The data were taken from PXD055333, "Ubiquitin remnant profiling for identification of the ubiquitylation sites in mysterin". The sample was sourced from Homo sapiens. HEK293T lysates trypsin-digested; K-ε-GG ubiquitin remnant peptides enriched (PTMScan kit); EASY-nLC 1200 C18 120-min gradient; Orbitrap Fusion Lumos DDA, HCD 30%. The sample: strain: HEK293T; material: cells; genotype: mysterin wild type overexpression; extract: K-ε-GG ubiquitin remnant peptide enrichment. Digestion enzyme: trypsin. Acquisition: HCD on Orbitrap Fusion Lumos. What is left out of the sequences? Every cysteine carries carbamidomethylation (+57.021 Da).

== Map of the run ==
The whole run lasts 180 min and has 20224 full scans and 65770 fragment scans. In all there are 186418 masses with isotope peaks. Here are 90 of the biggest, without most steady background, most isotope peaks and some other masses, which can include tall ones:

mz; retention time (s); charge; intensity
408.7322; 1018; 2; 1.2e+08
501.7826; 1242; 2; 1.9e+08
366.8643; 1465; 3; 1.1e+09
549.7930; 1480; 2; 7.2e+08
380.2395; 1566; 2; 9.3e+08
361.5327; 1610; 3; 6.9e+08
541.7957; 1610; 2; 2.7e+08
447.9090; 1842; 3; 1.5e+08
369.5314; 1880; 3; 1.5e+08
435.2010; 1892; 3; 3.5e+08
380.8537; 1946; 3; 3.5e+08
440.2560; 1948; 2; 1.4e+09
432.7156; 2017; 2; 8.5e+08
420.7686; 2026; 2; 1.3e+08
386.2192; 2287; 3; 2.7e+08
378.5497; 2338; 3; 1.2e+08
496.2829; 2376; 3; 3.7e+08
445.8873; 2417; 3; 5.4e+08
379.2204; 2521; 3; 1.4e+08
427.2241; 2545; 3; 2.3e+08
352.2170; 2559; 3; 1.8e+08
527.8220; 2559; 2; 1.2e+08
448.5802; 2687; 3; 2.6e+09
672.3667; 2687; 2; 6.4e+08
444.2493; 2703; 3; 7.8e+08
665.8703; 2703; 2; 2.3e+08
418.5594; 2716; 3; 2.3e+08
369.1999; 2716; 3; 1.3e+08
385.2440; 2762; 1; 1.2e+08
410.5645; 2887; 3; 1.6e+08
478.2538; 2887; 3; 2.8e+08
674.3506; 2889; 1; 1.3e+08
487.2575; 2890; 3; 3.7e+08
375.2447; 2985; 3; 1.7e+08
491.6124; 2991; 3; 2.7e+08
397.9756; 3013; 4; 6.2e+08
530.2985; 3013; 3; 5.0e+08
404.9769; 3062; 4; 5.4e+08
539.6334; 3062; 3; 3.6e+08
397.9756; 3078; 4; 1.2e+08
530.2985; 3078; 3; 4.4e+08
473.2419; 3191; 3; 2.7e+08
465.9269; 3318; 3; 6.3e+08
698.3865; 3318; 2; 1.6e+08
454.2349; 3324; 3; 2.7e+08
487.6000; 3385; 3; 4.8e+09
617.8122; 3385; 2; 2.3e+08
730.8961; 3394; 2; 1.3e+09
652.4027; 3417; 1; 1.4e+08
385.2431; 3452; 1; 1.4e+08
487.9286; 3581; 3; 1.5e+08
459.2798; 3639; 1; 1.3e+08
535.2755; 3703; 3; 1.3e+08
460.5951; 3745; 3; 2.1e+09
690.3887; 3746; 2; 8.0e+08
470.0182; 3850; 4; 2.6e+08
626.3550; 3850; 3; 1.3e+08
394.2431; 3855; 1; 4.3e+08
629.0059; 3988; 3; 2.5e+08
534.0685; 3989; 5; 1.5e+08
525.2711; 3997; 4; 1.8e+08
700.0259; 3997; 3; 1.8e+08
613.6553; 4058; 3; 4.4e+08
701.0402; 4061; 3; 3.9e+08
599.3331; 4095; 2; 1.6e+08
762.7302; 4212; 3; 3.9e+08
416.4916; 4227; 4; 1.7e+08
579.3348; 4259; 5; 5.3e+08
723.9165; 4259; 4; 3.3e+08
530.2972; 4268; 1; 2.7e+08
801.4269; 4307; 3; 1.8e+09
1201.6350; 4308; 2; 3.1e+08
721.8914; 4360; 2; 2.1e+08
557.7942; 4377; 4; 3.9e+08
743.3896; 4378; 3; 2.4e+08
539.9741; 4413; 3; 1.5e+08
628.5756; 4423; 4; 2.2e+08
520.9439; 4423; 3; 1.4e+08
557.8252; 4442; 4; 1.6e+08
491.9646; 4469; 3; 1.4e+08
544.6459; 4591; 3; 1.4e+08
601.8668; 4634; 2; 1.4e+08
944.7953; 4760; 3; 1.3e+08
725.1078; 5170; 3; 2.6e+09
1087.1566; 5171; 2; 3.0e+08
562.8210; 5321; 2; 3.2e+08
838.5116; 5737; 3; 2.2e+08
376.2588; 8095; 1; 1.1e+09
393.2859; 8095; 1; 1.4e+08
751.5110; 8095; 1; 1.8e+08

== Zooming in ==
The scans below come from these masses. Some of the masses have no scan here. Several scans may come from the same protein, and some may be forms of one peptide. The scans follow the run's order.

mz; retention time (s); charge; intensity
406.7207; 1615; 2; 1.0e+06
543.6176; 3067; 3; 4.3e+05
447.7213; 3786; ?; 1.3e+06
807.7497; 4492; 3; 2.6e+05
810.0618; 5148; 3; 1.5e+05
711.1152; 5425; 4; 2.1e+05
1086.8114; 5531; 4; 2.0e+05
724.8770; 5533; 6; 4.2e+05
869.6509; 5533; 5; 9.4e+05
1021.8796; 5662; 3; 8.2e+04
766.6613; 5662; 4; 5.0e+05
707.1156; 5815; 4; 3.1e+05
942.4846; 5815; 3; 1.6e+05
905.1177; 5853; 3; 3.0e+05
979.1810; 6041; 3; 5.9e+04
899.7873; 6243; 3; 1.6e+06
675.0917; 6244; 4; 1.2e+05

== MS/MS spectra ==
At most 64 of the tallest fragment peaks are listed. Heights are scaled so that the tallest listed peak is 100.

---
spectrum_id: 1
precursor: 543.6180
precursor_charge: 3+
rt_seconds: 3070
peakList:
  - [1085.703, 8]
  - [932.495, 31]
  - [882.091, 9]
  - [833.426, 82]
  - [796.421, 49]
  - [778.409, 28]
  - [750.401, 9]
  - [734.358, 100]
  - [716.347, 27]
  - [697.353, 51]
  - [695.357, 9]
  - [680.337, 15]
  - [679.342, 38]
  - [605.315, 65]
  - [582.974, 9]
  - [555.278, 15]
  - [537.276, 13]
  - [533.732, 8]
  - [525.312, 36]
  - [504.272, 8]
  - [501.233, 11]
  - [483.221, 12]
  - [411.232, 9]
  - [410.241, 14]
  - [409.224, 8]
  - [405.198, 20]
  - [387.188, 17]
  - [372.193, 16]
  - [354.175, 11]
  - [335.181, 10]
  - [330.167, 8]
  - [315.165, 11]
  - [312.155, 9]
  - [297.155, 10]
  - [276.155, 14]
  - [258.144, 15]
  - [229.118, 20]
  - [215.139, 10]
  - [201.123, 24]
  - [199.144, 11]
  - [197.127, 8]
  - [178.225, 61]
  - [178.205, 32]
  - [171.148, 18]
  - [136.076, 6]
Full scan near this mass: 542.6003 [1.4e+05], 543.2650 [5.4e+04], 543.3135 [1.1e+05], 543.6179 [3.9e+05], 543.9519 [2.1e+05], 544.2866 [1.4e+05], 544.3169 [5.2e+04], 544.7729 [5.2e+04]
Identified fragments: y2 +EK at 276.155, y3 +E at 405.198, y4 +V at 504.272, y5 +T at 605.315, y6 +E at 734.358, y7 +V at 833.426, y8 +V at 932.495, y12(2+) at 750.401, b2 +EK[+114.0429] at 372.193, b3 +E at 501.233, b5 +PV at 697.353, b6 +V at 796.421, y2-H2O at 258.144, y3-H2O at 387.188, y6-H2O at 716.347, b2-H2O at 354.175, b3-H2O at 483.221, b5-H2O at 679.342, b6-H2O at 778.409, int. VV-CO at 171.148, int. VV at 199.144, int. TV at 201.123, int. VE at 229.118, int. VET-H2O at 312.155, int. VET at 330.167
Candidate peptides:
* EK[+114.0429]EPVVVETVEEK, 99%
Source protein: Large ribosomal subunit protein mL50 (MRPL50, Q8N5N7)

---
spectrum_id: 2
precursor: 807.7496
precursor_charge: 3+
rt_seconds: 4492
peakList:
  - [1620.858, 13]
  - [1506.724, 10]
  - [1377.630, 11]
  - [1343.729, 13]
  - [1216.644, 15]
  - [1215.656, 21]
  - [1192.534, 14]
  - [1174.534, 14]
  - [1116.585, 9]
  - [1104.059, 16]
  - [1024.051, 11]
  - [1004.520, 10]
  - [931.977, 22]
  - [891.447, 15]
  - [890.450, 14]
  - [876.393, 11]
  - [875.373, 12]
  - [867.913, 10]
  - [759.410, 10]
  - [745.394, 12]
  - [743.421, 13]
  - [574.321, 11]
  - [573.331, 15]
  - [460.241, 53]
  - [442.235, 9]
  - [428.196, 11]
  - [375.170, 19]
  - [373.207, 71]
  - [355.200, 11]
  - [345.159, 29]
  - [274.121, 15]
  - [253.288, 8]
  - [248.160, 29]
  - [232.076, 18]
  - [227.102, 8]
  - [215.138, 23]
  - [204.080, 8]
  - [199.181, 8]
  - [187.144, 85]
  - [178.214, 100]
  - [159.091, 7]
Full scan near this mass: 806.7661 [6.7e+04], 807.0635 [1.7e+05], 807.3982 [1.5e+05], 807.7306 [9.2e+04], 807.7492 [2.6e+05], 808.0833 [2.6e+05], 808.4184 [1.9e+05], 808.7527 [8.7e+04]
Identified fragments: y3 +PEK at 373.207, y5 +TV at 573.331, y7 +GI at 743.421, y10 +TEK[+114.0429] at 1215.656, y11 +Q at 1343.729, y15(2+) at 931.977, y17(2+) +AI at 1024.051, y18(2+) +C at 1104.059, b2 +TI at 215.138, b3 +C at 375.170, y3-H2O at 355.200, y12-NH3(2+) at 745.394, b4-H2O at 428.196, a2 at 187.144, int. CA-CO at 204.080, int. PE at 227.102, int. CA at 232.076, int. IC at 274.121, int. ICA at 345.159
Candidate peptides:
* TICAILENYQTEK[+114.0429]GITVPEK, 90%
Source protein: Serine--tRNA ligase, cytoplasmic (SARS1, P49591)

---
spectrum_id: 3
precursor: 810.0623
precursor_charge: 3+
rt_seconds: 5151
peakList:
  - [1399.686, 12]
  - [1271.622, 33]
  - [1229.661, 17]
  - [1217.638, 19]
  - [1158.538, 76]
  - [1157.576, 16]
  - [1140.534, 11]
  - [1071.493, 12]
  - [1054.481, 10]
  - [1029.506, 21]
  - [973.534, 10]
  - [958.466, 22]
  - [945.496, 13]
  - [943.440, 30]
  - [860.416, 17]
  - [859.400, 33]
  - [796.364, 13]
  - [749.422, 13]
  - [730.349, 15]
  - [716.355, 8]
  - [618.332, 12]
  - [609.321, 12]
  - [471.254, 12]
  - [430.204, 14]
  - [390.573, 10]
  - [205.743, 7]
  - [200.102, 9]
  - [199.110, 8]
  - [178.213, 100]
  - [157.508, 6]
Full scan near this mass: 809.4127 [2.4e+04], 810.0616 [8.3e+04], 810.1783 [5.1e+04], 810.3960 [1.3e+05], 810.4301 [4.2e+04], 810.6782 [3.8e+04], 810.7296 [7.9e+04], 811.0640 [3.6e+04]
Identified fragments: y6 at 796.364, y7 +F at 943.440, y8 +Q at 1071.493, y9 +S at 1158.538, y10 +L at 1271.622, y11 +Q at 1399.686, b3 +K[+114.0429]EV at 471.254, b5 +MQ at 730.349, b6 +E at 859.400, b6(2+) at 430.204, b7 +V at 958.466, b8 +A at 1029.506, b9 +Q at 1157.576, y8-NH3 at 1054.481, b9-NH3 at 1140.534, int. AQ at 200.102
Candidate peptides:
* K[+114.0429]EVMQEVAQLSQFDEELYK, 99%
Source protein: Serine--tRNA ligase, cytoplasmic (SARS1, P49591)

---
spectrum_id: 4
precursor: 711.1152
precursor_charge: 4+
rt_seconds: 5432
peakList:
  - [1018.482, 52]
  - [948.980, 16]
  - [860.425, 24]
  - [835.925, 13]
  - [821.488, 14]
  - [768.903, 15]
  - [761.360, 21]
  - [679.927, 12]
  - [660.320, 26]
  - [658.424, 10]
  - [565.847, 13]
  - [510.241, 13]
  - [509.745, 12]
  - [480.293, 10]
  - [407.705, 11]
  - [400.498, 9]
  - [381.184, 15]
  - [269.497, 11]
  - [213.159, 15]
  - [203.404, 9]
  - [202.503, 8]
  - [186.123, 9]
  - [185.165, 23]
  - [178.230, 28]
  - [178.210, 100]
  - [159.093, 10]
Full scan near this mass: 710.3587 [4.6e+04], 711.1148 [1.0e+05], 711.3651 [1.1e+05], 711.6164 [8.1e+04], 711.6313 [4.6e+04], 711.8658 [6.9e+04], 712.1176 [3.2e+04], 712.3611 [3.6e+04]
Identified fragments: y5 at 658.424, y6 +Y at 821.488, b6 at 761.360, b6(2+) at 381.184, b7 +V at 860.425, y2-H2O at 186.123
Candidate peptides:
* KEVM[+15.9949]QEVAQLSQFDEELYK[+114.0429]VIGK, 55%
Source protein: Serine--tRNA ligase, cytoplasmic (SARS1, P49591), if the peptide is right

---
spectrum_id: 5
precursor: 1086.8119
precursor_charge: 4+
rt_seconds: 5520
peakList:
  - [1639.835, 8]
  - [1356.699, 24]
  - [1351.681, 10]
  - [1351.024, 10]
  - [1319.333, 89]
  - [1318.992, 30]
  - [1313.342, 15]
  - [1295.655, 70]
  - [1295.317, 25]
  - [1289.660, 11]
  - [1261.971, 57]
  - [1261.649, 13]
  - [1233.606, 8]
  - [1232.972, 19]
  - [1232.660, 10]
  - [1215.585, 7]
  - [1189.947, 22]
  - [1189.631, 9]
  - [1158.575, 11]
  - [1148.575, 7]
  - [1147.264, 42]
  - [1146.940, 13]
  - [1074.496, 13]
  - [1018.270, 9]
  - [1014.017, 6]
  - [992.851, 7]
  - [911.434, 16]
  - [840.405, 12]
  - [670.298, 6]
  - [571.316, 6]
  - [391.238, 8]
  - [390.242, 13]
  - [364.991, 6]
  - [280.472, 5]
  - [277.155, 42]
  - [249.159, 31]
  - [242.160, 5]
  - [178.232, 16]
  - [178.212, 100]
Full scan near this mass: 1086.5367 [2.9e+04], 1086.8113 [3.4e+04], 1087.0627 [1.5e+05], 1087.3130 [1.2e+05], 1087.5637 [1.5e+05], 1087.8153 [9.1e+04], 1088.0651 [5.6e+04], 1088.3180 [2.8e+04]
Identified fragments: y5 at 670.298, y7 +GL at 840.405, y8 +A at 911.434, y9 +Y at 1074.496, y13 at 1639.835, y28(3+) at 1146.940, y29(3+) +Q at 1189.631, y31(3+) +SE at 1261.649, y32(3+) +T at 1295.317, y33(3+) +A at 1318.992, y34(3+) +I at 1356.699, b2 +YL at 277.155, b3 +I at 390.242, b22(2+) at 1295.655, a2 at 249.159, y33(3+) M+1 at 1319.333
Candidate peptides:
* YLIATSEQPIAALHRDEWLRPEDLPIK[+114.0429]YAGLSTCFR, 90%
Source protein: Serine--tRNA ligase, cytoplasmic (SARS1, P49591)

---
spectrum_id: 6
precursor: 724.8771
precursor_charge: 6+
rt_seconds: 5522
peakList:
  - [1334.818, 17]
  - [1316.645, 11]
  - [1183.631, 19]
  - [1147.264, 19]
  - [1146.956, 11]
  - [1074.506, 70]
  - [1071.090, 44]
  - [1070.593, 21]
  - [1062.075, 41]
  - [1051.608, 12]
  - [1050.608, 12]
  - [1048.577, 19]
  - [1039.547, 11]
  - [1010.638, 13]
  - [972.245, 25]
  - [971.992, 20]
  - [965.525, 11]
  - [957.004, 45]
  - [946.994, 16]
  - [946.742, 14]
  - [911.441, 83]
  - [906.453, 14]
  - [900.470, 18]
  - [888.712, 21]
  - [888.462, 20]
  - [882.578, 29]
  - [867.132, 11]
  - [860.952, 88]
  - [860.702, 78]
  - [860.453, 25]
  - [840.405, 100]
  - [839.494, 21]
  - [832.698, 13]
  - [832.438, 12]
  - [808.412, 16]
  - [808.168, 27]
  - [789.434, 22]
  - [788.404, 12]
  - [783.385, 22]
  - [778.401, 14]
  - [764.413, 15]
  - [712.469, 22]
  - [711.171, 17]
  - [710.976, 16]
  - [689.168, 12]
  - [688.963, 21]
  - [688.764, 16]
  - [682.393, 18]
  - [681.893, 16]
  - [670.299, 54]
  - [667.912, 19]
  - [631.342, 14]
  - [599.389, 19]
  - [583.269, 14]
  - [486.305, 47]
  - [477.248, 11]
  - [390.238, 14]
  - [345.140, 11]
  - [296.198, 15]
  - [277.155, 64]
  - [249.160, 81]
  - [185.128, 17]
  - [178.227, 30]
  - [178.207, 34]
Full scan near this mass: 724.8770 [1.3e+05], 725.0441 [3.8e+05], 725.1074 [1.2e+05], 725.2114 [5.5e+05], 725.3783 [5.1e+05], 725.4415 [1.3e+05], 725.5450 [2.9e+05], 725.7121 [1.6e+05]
The same neutral mass as scan 5, at another charge and at about the same time. Recurring here: scan 5's b2, b3, y5, y7, y8 and y9.
Identified fragments: y4 at 583.269, y5 +S at 670.299, y6 +L at 783.385, y7 +G at 840.405, y8 +A at 911.441, y9 +Y at 1074.506, y10 +K[+114.0429] at 1316.645, y11(3+) +I at 477.248, b2 +YL at 277.155, b3 +I at 390.238, b7 at 778.401, b8 +Q at 906.453, b6-H2O at 631.342, a2 at 249.160, int. SEQ at 345.140
Candidate peptides:
* YLIATSEQPIAALHRDEWLRPEDLPIK[+114.0429]YAGLSTCFR, 90%
Source protein: Serine--tRNA ligase, cytoplasmic (SARS1, P49591)

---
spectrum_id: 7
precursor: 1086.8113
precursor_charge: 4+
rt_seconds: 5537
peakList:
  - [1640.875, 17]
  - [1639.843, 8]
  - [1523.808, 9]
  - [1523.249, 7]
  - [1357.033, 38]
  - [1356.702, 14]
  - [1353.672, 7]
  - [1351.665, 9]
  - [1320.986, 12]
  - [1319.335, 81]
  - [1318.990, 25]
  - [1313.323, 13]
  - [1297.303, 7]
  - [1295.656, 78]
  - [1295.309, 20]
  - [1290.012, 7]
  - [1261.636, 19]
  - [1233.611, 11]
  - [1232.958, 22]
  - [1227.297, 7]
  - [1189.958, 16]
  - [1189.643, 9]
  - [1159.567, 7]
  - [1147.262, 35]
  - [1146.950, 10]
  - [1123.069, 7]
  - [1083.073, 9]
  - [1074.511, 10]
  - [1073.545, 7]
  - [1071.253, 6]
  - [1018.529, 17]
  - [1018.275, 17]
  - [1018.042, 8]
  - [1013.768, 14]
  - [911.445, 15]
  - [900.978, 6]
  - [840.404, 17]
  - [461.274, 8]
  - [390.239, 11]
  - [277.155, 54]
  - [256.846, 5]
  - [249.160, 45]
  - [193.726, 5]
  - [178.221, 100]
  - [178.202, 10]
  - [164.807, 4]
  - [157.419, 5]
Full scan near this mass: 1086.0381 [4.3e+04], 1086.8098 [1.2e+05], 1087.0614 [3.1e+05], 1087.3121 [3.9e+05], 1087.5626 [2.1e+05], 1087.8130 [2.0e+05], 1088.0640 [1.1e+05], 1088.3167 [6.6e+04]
Same precursor as scan 5 and at about the same time. Shared peaks include that scan's y8, y9, y13, y28(3+), y31(3+), y32(3+), y33(3+) and y34(3+).
Identified fragments: y7 at 840.404, y8 +A at 911.445, y9 +Y at 1074.511, y13 at 1639.843, y28(3+) at 1146.950, y31(3+) +SEQ at 1261.636, y32(3+) +T at 1295.309, y33(3+) +A at 1318.990, y34(3+) +I at 1356.702, b2 +YL at 277.155, b3 +I at 390.239, b4 +A at 461.274, b22(2+) at 1295.656, a2 at 249.160, y33(3+) M+1 at 1319.335, y34(3+) M+1 at 1357.033
Candidate peptides:
* YLIATSEQPIAALHRDEWLRPEDLPIK[+114.0429]YAGLSTCFR, 90%
Source protein: Serine--tRNA ligase, cytoplasmic (SARS1, P49591)

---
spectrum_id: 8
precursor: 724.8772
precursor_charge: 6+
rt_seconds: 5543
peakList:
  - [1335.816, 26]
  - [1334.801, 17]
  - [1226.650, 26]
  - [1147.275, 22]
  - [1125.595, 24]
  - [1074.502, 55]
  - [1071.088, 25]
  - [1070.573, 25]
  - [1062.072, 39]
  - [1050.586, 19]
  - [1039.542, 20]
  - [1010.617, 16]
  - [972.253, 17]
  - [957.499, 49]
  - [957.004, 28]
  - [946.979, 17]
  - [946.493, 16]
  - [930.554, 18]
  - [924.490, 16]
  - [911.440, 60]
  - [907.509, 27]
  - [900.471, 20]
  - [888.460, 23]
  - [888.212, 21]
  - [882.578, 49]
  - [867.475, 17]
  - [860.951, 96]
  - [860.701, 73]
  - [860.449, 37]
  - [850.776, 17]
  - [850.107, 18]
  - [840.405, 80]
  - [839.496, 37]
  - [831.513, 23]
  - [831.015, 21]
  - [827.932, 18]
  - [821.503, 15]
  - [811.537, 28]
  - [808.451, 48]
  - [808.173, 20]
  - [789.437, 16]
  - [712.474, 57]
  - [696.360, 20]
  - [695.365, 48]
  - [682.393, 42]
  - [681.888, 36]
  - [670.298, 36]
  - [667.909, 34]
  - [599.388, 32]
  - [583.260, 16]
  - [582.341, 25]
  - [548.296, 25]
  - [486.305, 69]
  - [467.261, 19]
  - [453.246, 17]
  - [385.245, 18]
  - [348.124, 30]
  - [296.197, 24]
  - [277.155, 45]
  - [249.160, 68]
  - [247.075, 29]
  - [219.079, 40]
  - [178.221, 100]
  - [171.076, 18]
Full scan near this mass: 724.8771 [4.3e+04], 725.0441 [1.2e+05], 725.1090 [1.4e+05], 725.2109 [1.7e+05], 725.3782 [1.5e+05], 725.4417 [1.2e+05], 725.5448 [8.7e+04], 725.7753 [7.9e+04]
Same precursor as scan 6 and at about the same time. The peaks in common include scan 6's b2, y4, y5, y7, y8 and y9.
Identified fragments: y4 at 583.260, y5 +S at 670.298, y7 +GL at 840.405, y8 +A at 911.440, y9 +Y at 1074.502, y18(2+) at 1125.595, b2 +YL at 277.155, a2 at 249.160
Candidate peptides:
* YLIATSEQPIAALHRDEWLRPEDLPIK[+114.0429]YAGLSTCFR, 60%
Source protein: Serine--tRNA ligase, cytoplasmic (SARS1, P49591), if the peptide is right

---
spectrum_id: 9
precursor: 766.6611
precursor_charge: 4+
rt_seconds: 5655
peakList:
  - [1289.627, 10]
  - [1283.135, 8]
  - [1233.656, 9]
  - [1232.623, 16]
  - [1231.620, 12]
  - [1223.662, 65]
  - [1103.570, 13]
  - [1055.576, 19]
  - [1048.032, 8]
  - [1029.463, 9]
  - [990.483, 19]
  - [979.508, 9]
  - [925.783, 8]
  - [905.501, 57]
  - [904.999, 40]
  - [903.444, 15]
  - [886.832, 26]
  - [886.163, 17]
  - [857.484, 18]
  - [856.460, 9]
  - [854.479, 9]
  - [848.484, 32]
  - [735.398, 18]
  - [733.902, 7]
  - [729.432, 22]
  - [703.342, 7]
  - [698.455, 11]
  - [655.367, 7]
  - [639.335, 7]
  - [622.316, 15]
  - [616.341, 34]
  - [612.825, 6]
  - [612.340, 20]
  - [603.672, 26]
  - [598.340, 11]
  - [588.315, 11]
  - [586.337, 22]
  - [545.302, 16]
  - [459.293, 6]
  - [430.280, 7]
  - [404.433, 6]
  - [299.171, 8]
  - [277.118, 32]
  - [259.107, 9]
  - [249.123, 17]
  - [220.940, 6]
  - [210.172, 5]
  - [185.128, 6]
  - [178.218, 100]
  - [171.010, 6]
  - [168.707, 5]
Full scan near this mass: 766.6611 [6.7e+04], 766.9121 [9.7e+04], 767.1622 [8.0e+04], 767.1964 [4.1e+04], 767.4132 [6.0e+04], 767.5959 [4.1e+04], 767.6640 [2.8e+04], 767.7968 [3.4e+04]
Identified fragments: y4 at 459.293, y9 at 1055.576, y11 +PA at 1223.662, y11(2+) at 612.340, y14(2+) +FVK[+114.0429] at 856.460, y15(2+) +P at 904.999, y15(3+) at 603.672, y23(3+) at 886.163, b2 +EF at 277.118, b9 at 1029.463, b2-H2O at 259.107, a2 at 249.123, int. GLQ at 299.171, int. PFVK[+114.0429] at 586.337, int. PPGLQE at 622.316, y15(2+) M+1 at 905.501
Candidate peptides:
* EFMPPGLQELIPFVK[+114.0429]PAPIEQEPSKK, 90%
Source protein: Serine--tRNA ligase, cytoplasmic (SARS1, P49591)

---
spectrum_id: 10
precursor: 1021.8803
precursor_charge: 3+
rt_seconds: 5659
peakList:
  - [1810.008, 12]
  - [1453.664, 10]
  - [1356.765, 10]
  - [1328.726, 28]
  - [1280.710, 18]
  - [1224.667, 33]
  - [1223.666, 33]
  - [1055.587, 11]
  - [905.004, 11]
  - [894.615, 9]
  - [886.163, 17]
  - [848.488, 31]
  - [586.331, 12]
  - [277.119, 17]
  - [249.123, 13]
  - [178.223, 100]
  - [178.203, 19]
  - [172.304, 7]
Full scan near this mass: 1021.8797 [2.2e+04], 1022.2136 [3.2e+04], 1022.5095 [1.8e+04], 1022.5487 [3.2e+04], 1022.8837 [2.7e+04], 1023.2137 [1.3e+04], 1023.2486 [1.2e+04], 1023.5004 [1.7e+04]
The same neutral mass as scan 9, in a different charge state and at about the same time. The peaks in common include scan 9's b2, y9, y11, y15(2+) and y23(3+).
Identified fragments: y9 at 1055.587, y11 +PA at 1223.666, y15(2+) at 905.004, y23(2+) at 1328.726, y23(3+) at 886.163, b2 +EF at 277.119, a2 at 249.123, y11 M+1 at 1224.667
Candidate peptides:
* EFMPPGLQELIPFVK[+114.0429]PAPIEQEPSKK, 60%
Source protein: Serine--tRNA ligase, cytoplasmic (SARS1, P49591), if the peptide is right

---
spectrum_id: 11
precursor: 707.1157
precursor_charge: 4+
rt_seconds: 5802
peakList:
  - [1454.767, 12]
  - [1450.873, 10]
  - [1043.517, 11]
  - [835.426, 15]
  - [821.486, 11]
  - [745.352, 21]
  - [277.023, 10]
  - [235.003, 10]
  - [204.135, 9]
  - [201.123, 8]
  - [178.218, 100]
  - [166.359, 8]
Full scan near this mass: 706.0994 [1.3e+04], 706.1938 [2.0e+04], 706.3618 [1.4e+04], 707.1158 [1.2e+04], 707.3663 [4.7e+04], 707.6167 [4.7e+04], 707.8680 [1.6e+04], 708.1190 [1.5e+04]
Identified fragments: y2 +GK at 204.135, y6 at 821.486, y11 at 1454.767, y13(2+) +SQ at 835.426, b6 at 745.352, b9 +VAQ at 1043.517
Candidate peptides:
* KEVMQEVAQLSQFDEELYK[+114.0429]VIGK, 90%
Source protein: Serine--tRNA ligase, cytoplasmic (SARS1, P49591)

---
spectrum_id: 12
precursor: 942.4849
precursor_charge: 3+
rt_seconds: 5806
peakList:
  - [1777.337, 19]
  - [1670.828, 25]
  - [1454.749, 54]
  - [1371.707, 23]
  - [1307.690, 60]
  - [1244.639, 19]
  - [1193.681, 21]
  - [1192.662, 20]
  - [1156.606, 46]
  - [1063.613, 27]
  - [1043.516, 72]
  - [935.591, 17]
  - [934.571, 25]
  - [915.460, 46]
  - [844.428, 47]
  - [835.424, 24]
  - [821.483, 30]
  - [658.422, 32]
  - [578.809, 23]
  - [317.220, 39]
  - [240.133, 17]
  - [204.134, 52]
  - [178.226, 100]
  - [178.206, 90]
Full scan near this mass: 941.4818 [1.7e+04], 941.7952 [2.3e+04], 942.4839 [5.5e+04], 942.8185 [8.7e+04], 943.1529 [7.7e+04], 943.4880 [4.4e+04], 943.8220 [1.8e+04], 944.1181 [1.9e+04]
The same neutral mass as scan 11, in a different charge state and at about the same time. Shared peaks include that scan's b9, y2, y6, y11 and y13(2+).
Identified fragments: y2 +GK at 204.134, y3 +I at 317.220, y5 +K[+114.0429]V at 658.422, y6 +Y at 821.483, y7 +L at 934.571, y8 +E at 1063.613, y9 +E at 1192.662, y10 +D at 1307.690, y11 +F at 1454.749, y13(2+) +SQ at 835.424, b7 at 844.428, b8 +A at 915.460, b9 +Q at 1043.516, b10 +L at 1156.606, b10(2+) at 578.809, b12 +SQ at 1371.707, b2-H2O at 240.133
Candidate peptides:
* KEVMQEVAQLSQFDEELYK[+114.0429]VIGK, 99%
Source protein: Serine--tRNA ligase, cytoplasmic (SARS1, P49591)

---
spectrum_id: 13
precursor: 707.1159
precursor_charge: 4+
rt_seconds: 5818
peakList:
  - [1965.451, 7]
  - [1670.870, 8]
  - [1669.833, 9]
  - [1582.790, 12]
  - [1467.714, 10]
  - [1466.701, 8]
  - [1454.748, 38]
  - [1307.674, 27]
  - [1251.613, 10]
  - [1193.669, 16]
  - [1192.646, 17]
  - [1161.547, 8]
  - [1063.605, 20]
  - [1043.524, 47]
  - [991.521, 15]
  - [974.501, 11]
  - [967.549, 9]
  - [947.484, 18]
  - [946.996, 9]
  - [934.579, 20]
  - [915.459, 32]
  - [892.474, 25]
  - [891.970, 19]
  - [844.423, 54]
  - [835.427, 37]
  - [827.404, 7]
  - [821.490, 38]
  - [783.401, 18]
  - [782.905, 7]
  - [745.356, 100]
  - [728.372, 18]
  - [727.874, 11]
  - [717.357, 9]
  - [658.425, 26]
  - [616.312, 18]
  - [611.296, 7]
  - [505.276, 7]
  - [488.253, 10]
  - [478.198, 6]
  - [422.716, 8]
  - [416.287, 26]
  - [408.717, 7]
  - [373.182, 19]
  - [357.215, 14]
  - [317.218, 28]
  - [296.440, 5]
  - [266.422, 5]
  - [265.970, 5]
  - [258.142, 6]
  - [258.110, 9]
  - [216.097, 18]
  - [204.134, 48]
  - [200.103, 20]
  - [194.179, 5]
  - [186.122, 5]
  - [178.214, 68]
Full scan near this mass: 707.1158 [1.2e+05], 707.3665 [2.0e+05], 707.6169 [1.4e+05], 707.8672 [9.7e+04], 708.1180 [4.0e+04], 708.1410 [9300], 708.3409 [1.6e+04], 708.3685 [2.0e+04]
Same precursor as scan 11 and at about the same time. Shared peaks include that scan's b6, b9, y2, y6, y11 and y13(2+).
Identified fragments: y2 +GK at 204.134, y3 +I at 317.218, y4 +V at 416.287, y5 +K[+114.0429] at 658.425, y6 +Y at 821.490, y7 +L at 934.579, y8 +E at 1063.605, y9 +E at 1192.646, y10 +D at 1307.674, y11 +F at 1454.748, y11(2+) at 727.874, y12 +Q at 1582.790, y13 +S at 1669.833, y13(2+) at 835.427, y14(2+) +L at 891.970, y16(2+) +AQ at 991.521, b2 +KE at 258.142, b3 +V at 357.215, b4 +M at 488.253, b5 +Q at 616.312, b6 +E at 745.356, b6(2+) at 373.182, b7 +V at 844.423, b7(2+) at 422.716, b8 +A at 915.459, b9 +Q at 1043.524, y2-H2O at 186.122, y12-H2O(2+) at 782.905, y12-NH3(2+) at 783.401, y15-H2O(2+) at 946.996, y15-NH3(2+) at 947.484, b7-NH3 at 827.404, a6 at 717.357, int. AQ at 200.103, int. SQ at 216.097, int. QE at 258.110, int. YK[+114.0429]V at 505.276, y11(2+) M+1 at 728.372, y14(2+) M+1 at 892.474
Candidate peptides:
* KEVMQEVAQLSQFDEELYK[+114.0429]VIGK, 99%
Source protein: Serine--tRNA ligase, cytoplasmic (SARS1, P49591)

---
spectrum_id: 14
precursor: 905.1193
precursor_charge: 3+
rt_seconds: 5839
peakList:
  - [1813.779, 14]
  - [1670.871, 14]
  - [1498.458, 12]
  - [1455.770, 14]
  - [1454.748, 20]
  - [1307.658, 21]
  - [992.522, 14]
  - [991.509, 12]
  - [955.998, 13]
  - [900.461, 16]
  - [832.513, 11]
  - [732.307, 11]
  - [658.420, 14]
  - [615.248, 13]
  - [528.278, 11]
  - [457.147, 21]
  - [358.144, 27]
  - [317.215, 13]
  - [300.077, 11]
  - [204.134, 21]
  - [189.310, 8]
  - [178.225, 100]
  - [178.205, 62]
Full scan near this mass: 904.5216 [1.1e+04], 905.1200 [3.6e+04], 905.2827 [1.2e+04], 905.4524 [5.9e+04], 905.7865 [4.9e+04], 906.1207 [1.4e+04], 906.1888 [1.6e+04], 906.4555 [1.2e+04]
Against scan 12, this peptide measures about 112.10 Da lighter. The peaks in common include scan 12's y2, y3, y5 and y11.
Identified fragments: y2 +GK at 204.134, y3 +I at 317.215, y5 +K[+114.0429]V at 658.420, y10 at 1307.658, y11 +F at 1454.748, y15(2+) at 955.998, y16(2+) +A at 991.509, b6 at 732.307, b3-H2O at 358.144, b5-H2O at 615.248
Candidate peptides:
* EVM[+15.9949]QEVAQLSQFDEELYK[+114.0429]VIGK, 90%
Source protein: Serine--tRNA ligase, cytoplasmic (SARS1, P49591)

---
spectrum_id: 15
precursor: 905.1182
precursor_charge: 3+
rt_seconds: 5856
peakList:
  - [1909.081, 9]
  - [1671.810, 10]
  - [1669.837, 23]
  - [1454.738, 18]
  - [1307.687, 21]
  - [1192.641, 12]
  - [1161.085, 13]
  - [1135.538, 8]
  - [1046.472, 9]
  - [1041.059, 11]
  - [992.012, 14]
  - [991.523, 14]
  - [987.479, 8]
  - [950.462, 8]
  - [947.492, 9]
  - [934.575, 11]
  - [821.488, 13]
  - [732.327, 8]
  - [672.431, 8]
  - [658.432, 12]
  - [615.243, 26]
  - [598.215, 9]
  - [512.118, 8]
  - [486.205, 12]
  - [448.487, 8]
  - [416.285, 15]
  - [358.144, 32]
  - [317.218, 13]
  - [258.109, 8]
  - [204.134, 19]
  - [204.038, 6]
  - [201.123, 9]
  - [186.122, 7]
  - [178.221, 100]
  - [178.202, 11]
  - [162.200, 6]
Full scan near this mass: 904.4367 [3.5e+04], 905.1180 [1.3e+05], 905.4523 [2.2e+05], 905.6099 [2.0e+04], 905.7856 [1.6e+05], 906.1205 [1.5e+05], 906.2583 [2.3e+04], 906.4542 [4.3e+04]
Same precursor as scan 14 and at about the same time. The peaks in common include that scan's y2, y3, y5, y10, y11 and y16(2+).
Identified fragments: y2 +GK at 204.134, y3 +I at 317.218, y4 +V at 416.285, y5 +K[+114.0429] at 658.432, y6 +Y at 821.488, y7 +L at 934.575, y9 +EE at 1192.641, y10 +D at 1307.687, y11 +F at 1454.738, y13 +SQ at 1669.837, y16(2+) +AQL at 991.523, y17(2+) +V at 1041.059, b6 at 732.327, y2-H2O at 186.122, y15-NH3(2+) at 947.492, y19-NH3(2+) at 1161.085, b3-H2O at 358.144, b4-H2O at 486.205, b5-H2O at 615.243, a2 at 201.123, int. QE at 258.109
Candidate peptides:
* EVM[+15.9949]QEVAQLSQFDEELYK[+114.0429]VIGK, 99%
Source protein: Serine--tRNA ligase, cytoplasmic (SARS1, P49591)

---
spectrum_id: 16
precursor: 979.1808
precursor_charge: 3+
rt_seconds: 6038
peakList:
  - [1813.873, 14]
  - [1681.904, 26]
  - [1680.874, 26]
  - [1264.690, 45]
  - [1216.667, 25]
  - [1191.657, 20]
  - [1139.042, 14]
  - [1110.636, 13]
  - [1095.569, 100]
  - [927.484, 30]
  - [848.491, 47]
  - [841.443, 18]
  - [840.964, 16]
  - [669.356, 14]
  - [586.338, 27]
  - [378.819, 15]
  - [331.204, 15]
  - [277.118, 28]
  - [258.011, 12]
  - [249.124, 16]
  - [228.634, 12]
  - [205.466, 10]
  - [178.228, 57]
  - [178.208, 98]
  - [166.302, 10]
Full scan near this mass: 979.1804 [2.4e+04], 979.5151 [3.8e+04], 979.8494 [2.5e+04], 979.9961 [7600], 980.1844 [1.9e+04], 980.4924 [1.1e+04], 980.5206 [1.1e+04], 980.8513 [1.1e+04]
Relative to scan 9, this peptide measures about 128.09 Da lighter. Recurring here: that scan's b2. Moved by the same mass, divided by the ion's charge: that scan's y4 to 331.204 (y3 here), y9 to 927.484 (y8 here), y11 to 1095.569 (y10 here), y15(2+) to 840.964 (y14(2+) here).
Identified fragments: y3 +PSK at 331.204, y8 at 927.484, y10 +PA at 1095.569, y11(2+) +K[+114.0429] at 669.356, y14 +PFV at 1680.874, y14(2+) at 840.964, y22(2+) at 1264.690, b2 +EF at 277.118, a2 at 249.124, int. PFVK[+114.0429] at 586.338
Candidate peptides:
* EFMPPGLQELIPFVK[+114.0429]PAPIEQEPSK, 90%
Source protein: Serine--tRNA ligase, cytoplasmic (SARS1, P49591)

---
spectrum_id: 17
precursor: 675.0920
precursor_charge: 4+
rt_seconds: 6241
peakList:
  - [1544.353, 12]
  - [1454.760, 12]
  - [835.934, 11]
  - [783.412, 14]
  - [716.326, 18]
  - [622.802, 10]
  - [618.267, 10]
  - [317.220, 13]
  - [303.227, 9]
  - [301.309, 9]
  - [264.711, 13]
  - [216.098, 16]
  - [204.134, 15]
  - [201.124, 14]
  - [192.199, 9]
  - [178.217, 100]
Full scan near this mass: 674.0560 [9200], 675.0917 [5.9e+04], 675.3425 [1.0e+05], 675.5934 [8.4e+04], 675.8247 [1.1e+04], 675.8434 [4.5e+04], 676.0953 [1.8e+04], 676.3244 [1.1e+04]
Compared with scan 15, the neutral mass is about 15.99 Da lighter. Shared peaks include scan 15's y2, y3 and y11. Shifted by that mass: that scan's b6 to 716.326.
Identified fragments: y2 +GK at 204.134, y3 +I at 317.220, y11 at 1454.760, b6 at 716.326, y12-NH3(2+) at 783.412, a2 at 201.124
Candidate peptides:
* EVMQEVAQLSQFDEELYK[+114.0429]VIGK, 60%
Source protein: Serine--tRNA ligase, cytoplasmic (SARS1, P49591), if the peptide is right

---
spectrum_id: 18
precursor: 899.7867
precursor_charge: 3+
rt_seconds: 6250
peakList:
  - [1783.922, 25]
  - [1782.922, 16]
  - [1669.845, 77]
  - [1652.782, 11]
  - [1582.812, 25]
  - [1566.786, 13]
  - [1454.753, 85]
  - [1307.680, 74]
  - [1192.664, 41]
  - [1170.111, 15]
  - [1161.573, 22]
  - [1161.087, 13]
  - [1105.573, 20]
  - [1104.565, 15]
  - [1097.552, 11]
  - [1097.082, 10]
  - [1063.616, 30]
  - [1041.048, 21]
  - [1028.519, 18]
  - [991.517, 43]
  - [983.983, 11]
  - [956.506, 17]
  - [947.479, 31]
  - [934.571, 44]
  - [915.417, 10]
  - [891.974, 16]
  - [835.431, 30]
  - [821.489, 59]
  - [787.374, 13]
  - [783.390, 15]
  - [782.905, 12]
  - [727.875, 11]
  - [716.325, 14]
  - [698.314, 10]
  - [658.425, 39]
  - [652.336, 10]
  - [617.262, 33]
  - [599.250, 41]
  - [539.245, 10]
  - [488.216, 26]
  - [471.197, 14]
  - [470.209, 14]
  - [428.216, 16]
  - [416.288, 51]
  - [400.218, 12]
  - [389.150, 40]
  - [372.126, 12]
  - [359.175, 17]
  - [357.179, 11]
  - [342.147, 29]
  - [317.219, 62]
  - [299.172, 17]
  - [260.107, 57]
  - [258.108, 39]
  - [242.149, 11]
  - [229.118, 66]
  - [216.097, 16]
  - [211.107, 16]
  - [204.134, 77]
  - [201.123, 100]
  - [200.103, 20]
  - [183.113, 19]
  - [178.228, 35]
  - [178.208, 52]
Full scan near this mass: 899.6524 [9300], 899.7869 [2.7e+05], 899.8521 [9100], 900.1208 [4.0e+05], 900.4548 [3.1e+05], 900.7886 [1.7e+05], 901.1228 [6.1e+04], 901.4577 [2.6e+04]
Against scan 15, this peptide measures about 15.99 Da lighter. The peaks in common include scan 15's y6, y7, y9, y10, y11, y13, y16(2+) and y17(2+). Moved by the same mass: scan 15's b6 to 716.325.
Identified fragments: y2 +GK at 204.134, y3 +I at 317.219, y4 +V at 416.288, y5 +K[+114.0429] at 658.425, y6 +Y at 821.489, y7 +L at 934.571, y8 +E at 1063.616, y9 +E at 1192.664, y10 +D at 1307.680, y11 +F at 1454.753, y11(2+) at 727.875, y12 +Q at 1582.812, y13 +S at 1669.845, y13(2+) at 835.431, y14 +L at 1782.922, y14(2+) at 891.974, y16(2+) +AQ at 991.517, y17(2+) +V at 1041.048, y18(2+) +E at 1105.573, b2 +EV at 229.118, b4 +MQ at 488.216, b5 +E at 617.262, b6 +V at 716.325, b7 +A at 787.374, b8 +Q at 915.417, b9 +L at 1028.519, y12-H2O(2+) at 782.905, y12-NH3(2+) at 783.390, y15-NH3(2+) at 947.479, y19-NH3(2+) at 1161.087, b2-H2O at 211.107, b3-H2O at 342.147, b4-H2O at 470.209, b4-NH3 at 471.197, b5-H2O at 599.250, b6-H2O at 698.314, a2 at 201.123, int. AQ at 200.103, int. SQ at 216.097, int. QL at 242.149, int. QE at 258.108, int. MQ at 260.107, int. VAQ at 299.172, int. QEV at 357.179, int. VMQ at 359.175, int. MQE at 389.150, int. AQLS at 400.218, int. QEVA at 428.216, y14 M+1 at 1783.922
Candidate peptides:
* EVMQEVAQLSQFDEELYK[+114.0429]VIGK, 99%
Source protein: Serine--tRNA ligase, cytoplasmic (SARS1, P49591)

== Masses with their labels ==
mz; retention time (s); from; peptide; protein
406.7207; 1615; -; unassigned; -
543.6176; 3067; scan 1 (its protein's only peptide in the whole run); EK[+114.0429]EPVVVETVEEK; MRPL50 (rests on one peptide)
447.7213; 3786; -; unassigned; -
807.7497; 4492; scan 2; TICAILENYQTEK[+114.0429]GITVPEK; SARS1
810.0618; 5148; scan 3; K[+114.0429]EVMQEVAQLSQFDEELYK; SARS1
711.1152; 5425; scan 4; KEVM[+15.9949]QEVAQLSQFDEELYK[+114.0429]VIGK (uncertain); SARS1, if the peptide is right
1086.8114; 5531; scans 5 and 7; YLIATSEQPIAALHRDEWLRPEDLPIK[+114.0429]YAGLSTCFR; SARS1
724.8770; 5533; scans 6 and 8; YLIATSEQPIAALHRDEWLRPEDLPIK[+114.0429]YAGLSTCFR; SARS1
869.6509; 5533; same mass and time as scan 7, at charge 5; YLIATSEQPIAALHRDEWLRPEDLPIK[+114.0429]YAGLSTCFR; SARS1
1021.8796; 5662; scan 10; EFMPPGLQELIPFVK[+114.0429]PAPIEQEPSKK (uncertain); SARS1, if the peptide is right
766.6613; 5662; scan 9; EFMPPGLQELIPFVK[+114.0429]PAPIEQEPSKK; SARS1
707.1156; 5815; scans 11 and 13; KEVMQEVAQLSQFDEELYK[+114.0429]VIGK; SARS1
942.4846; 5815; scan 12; KEVMQEVAQLSQFDEELYK[+114.0429]VIGK; SARS1
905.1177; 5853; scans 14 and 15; EVM[+15.9949]QEVAQLSQFDEELYK[+114.0429]VIGK; SARS1
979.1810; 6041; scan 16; EFMPPGLQELIPFVK[+114.0429]PAPIEQEPSK; SARS1
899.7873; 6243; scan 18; EVMQEVAQLSQFDEELYK[+114.0429]VIGK; SARS1
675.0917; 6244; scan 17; EVMQEVAQLSQFDEELYK[+114.0429]VIGK (uncertain); SARS1, if the peptide is right

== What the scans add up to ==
- Scans 2, 3, 5, 6, 7, 9, 11, 12, 13, 14, 15, 16 and 18: 7 peptides of Serine--tRNA ligase, cytoplasmic (SARS1, P49591). These scans cover residues 231-253, 267-302, 436-455 and 458-483 of its 514 residues. Scans 4, 8, 10 and 17 may belong here too.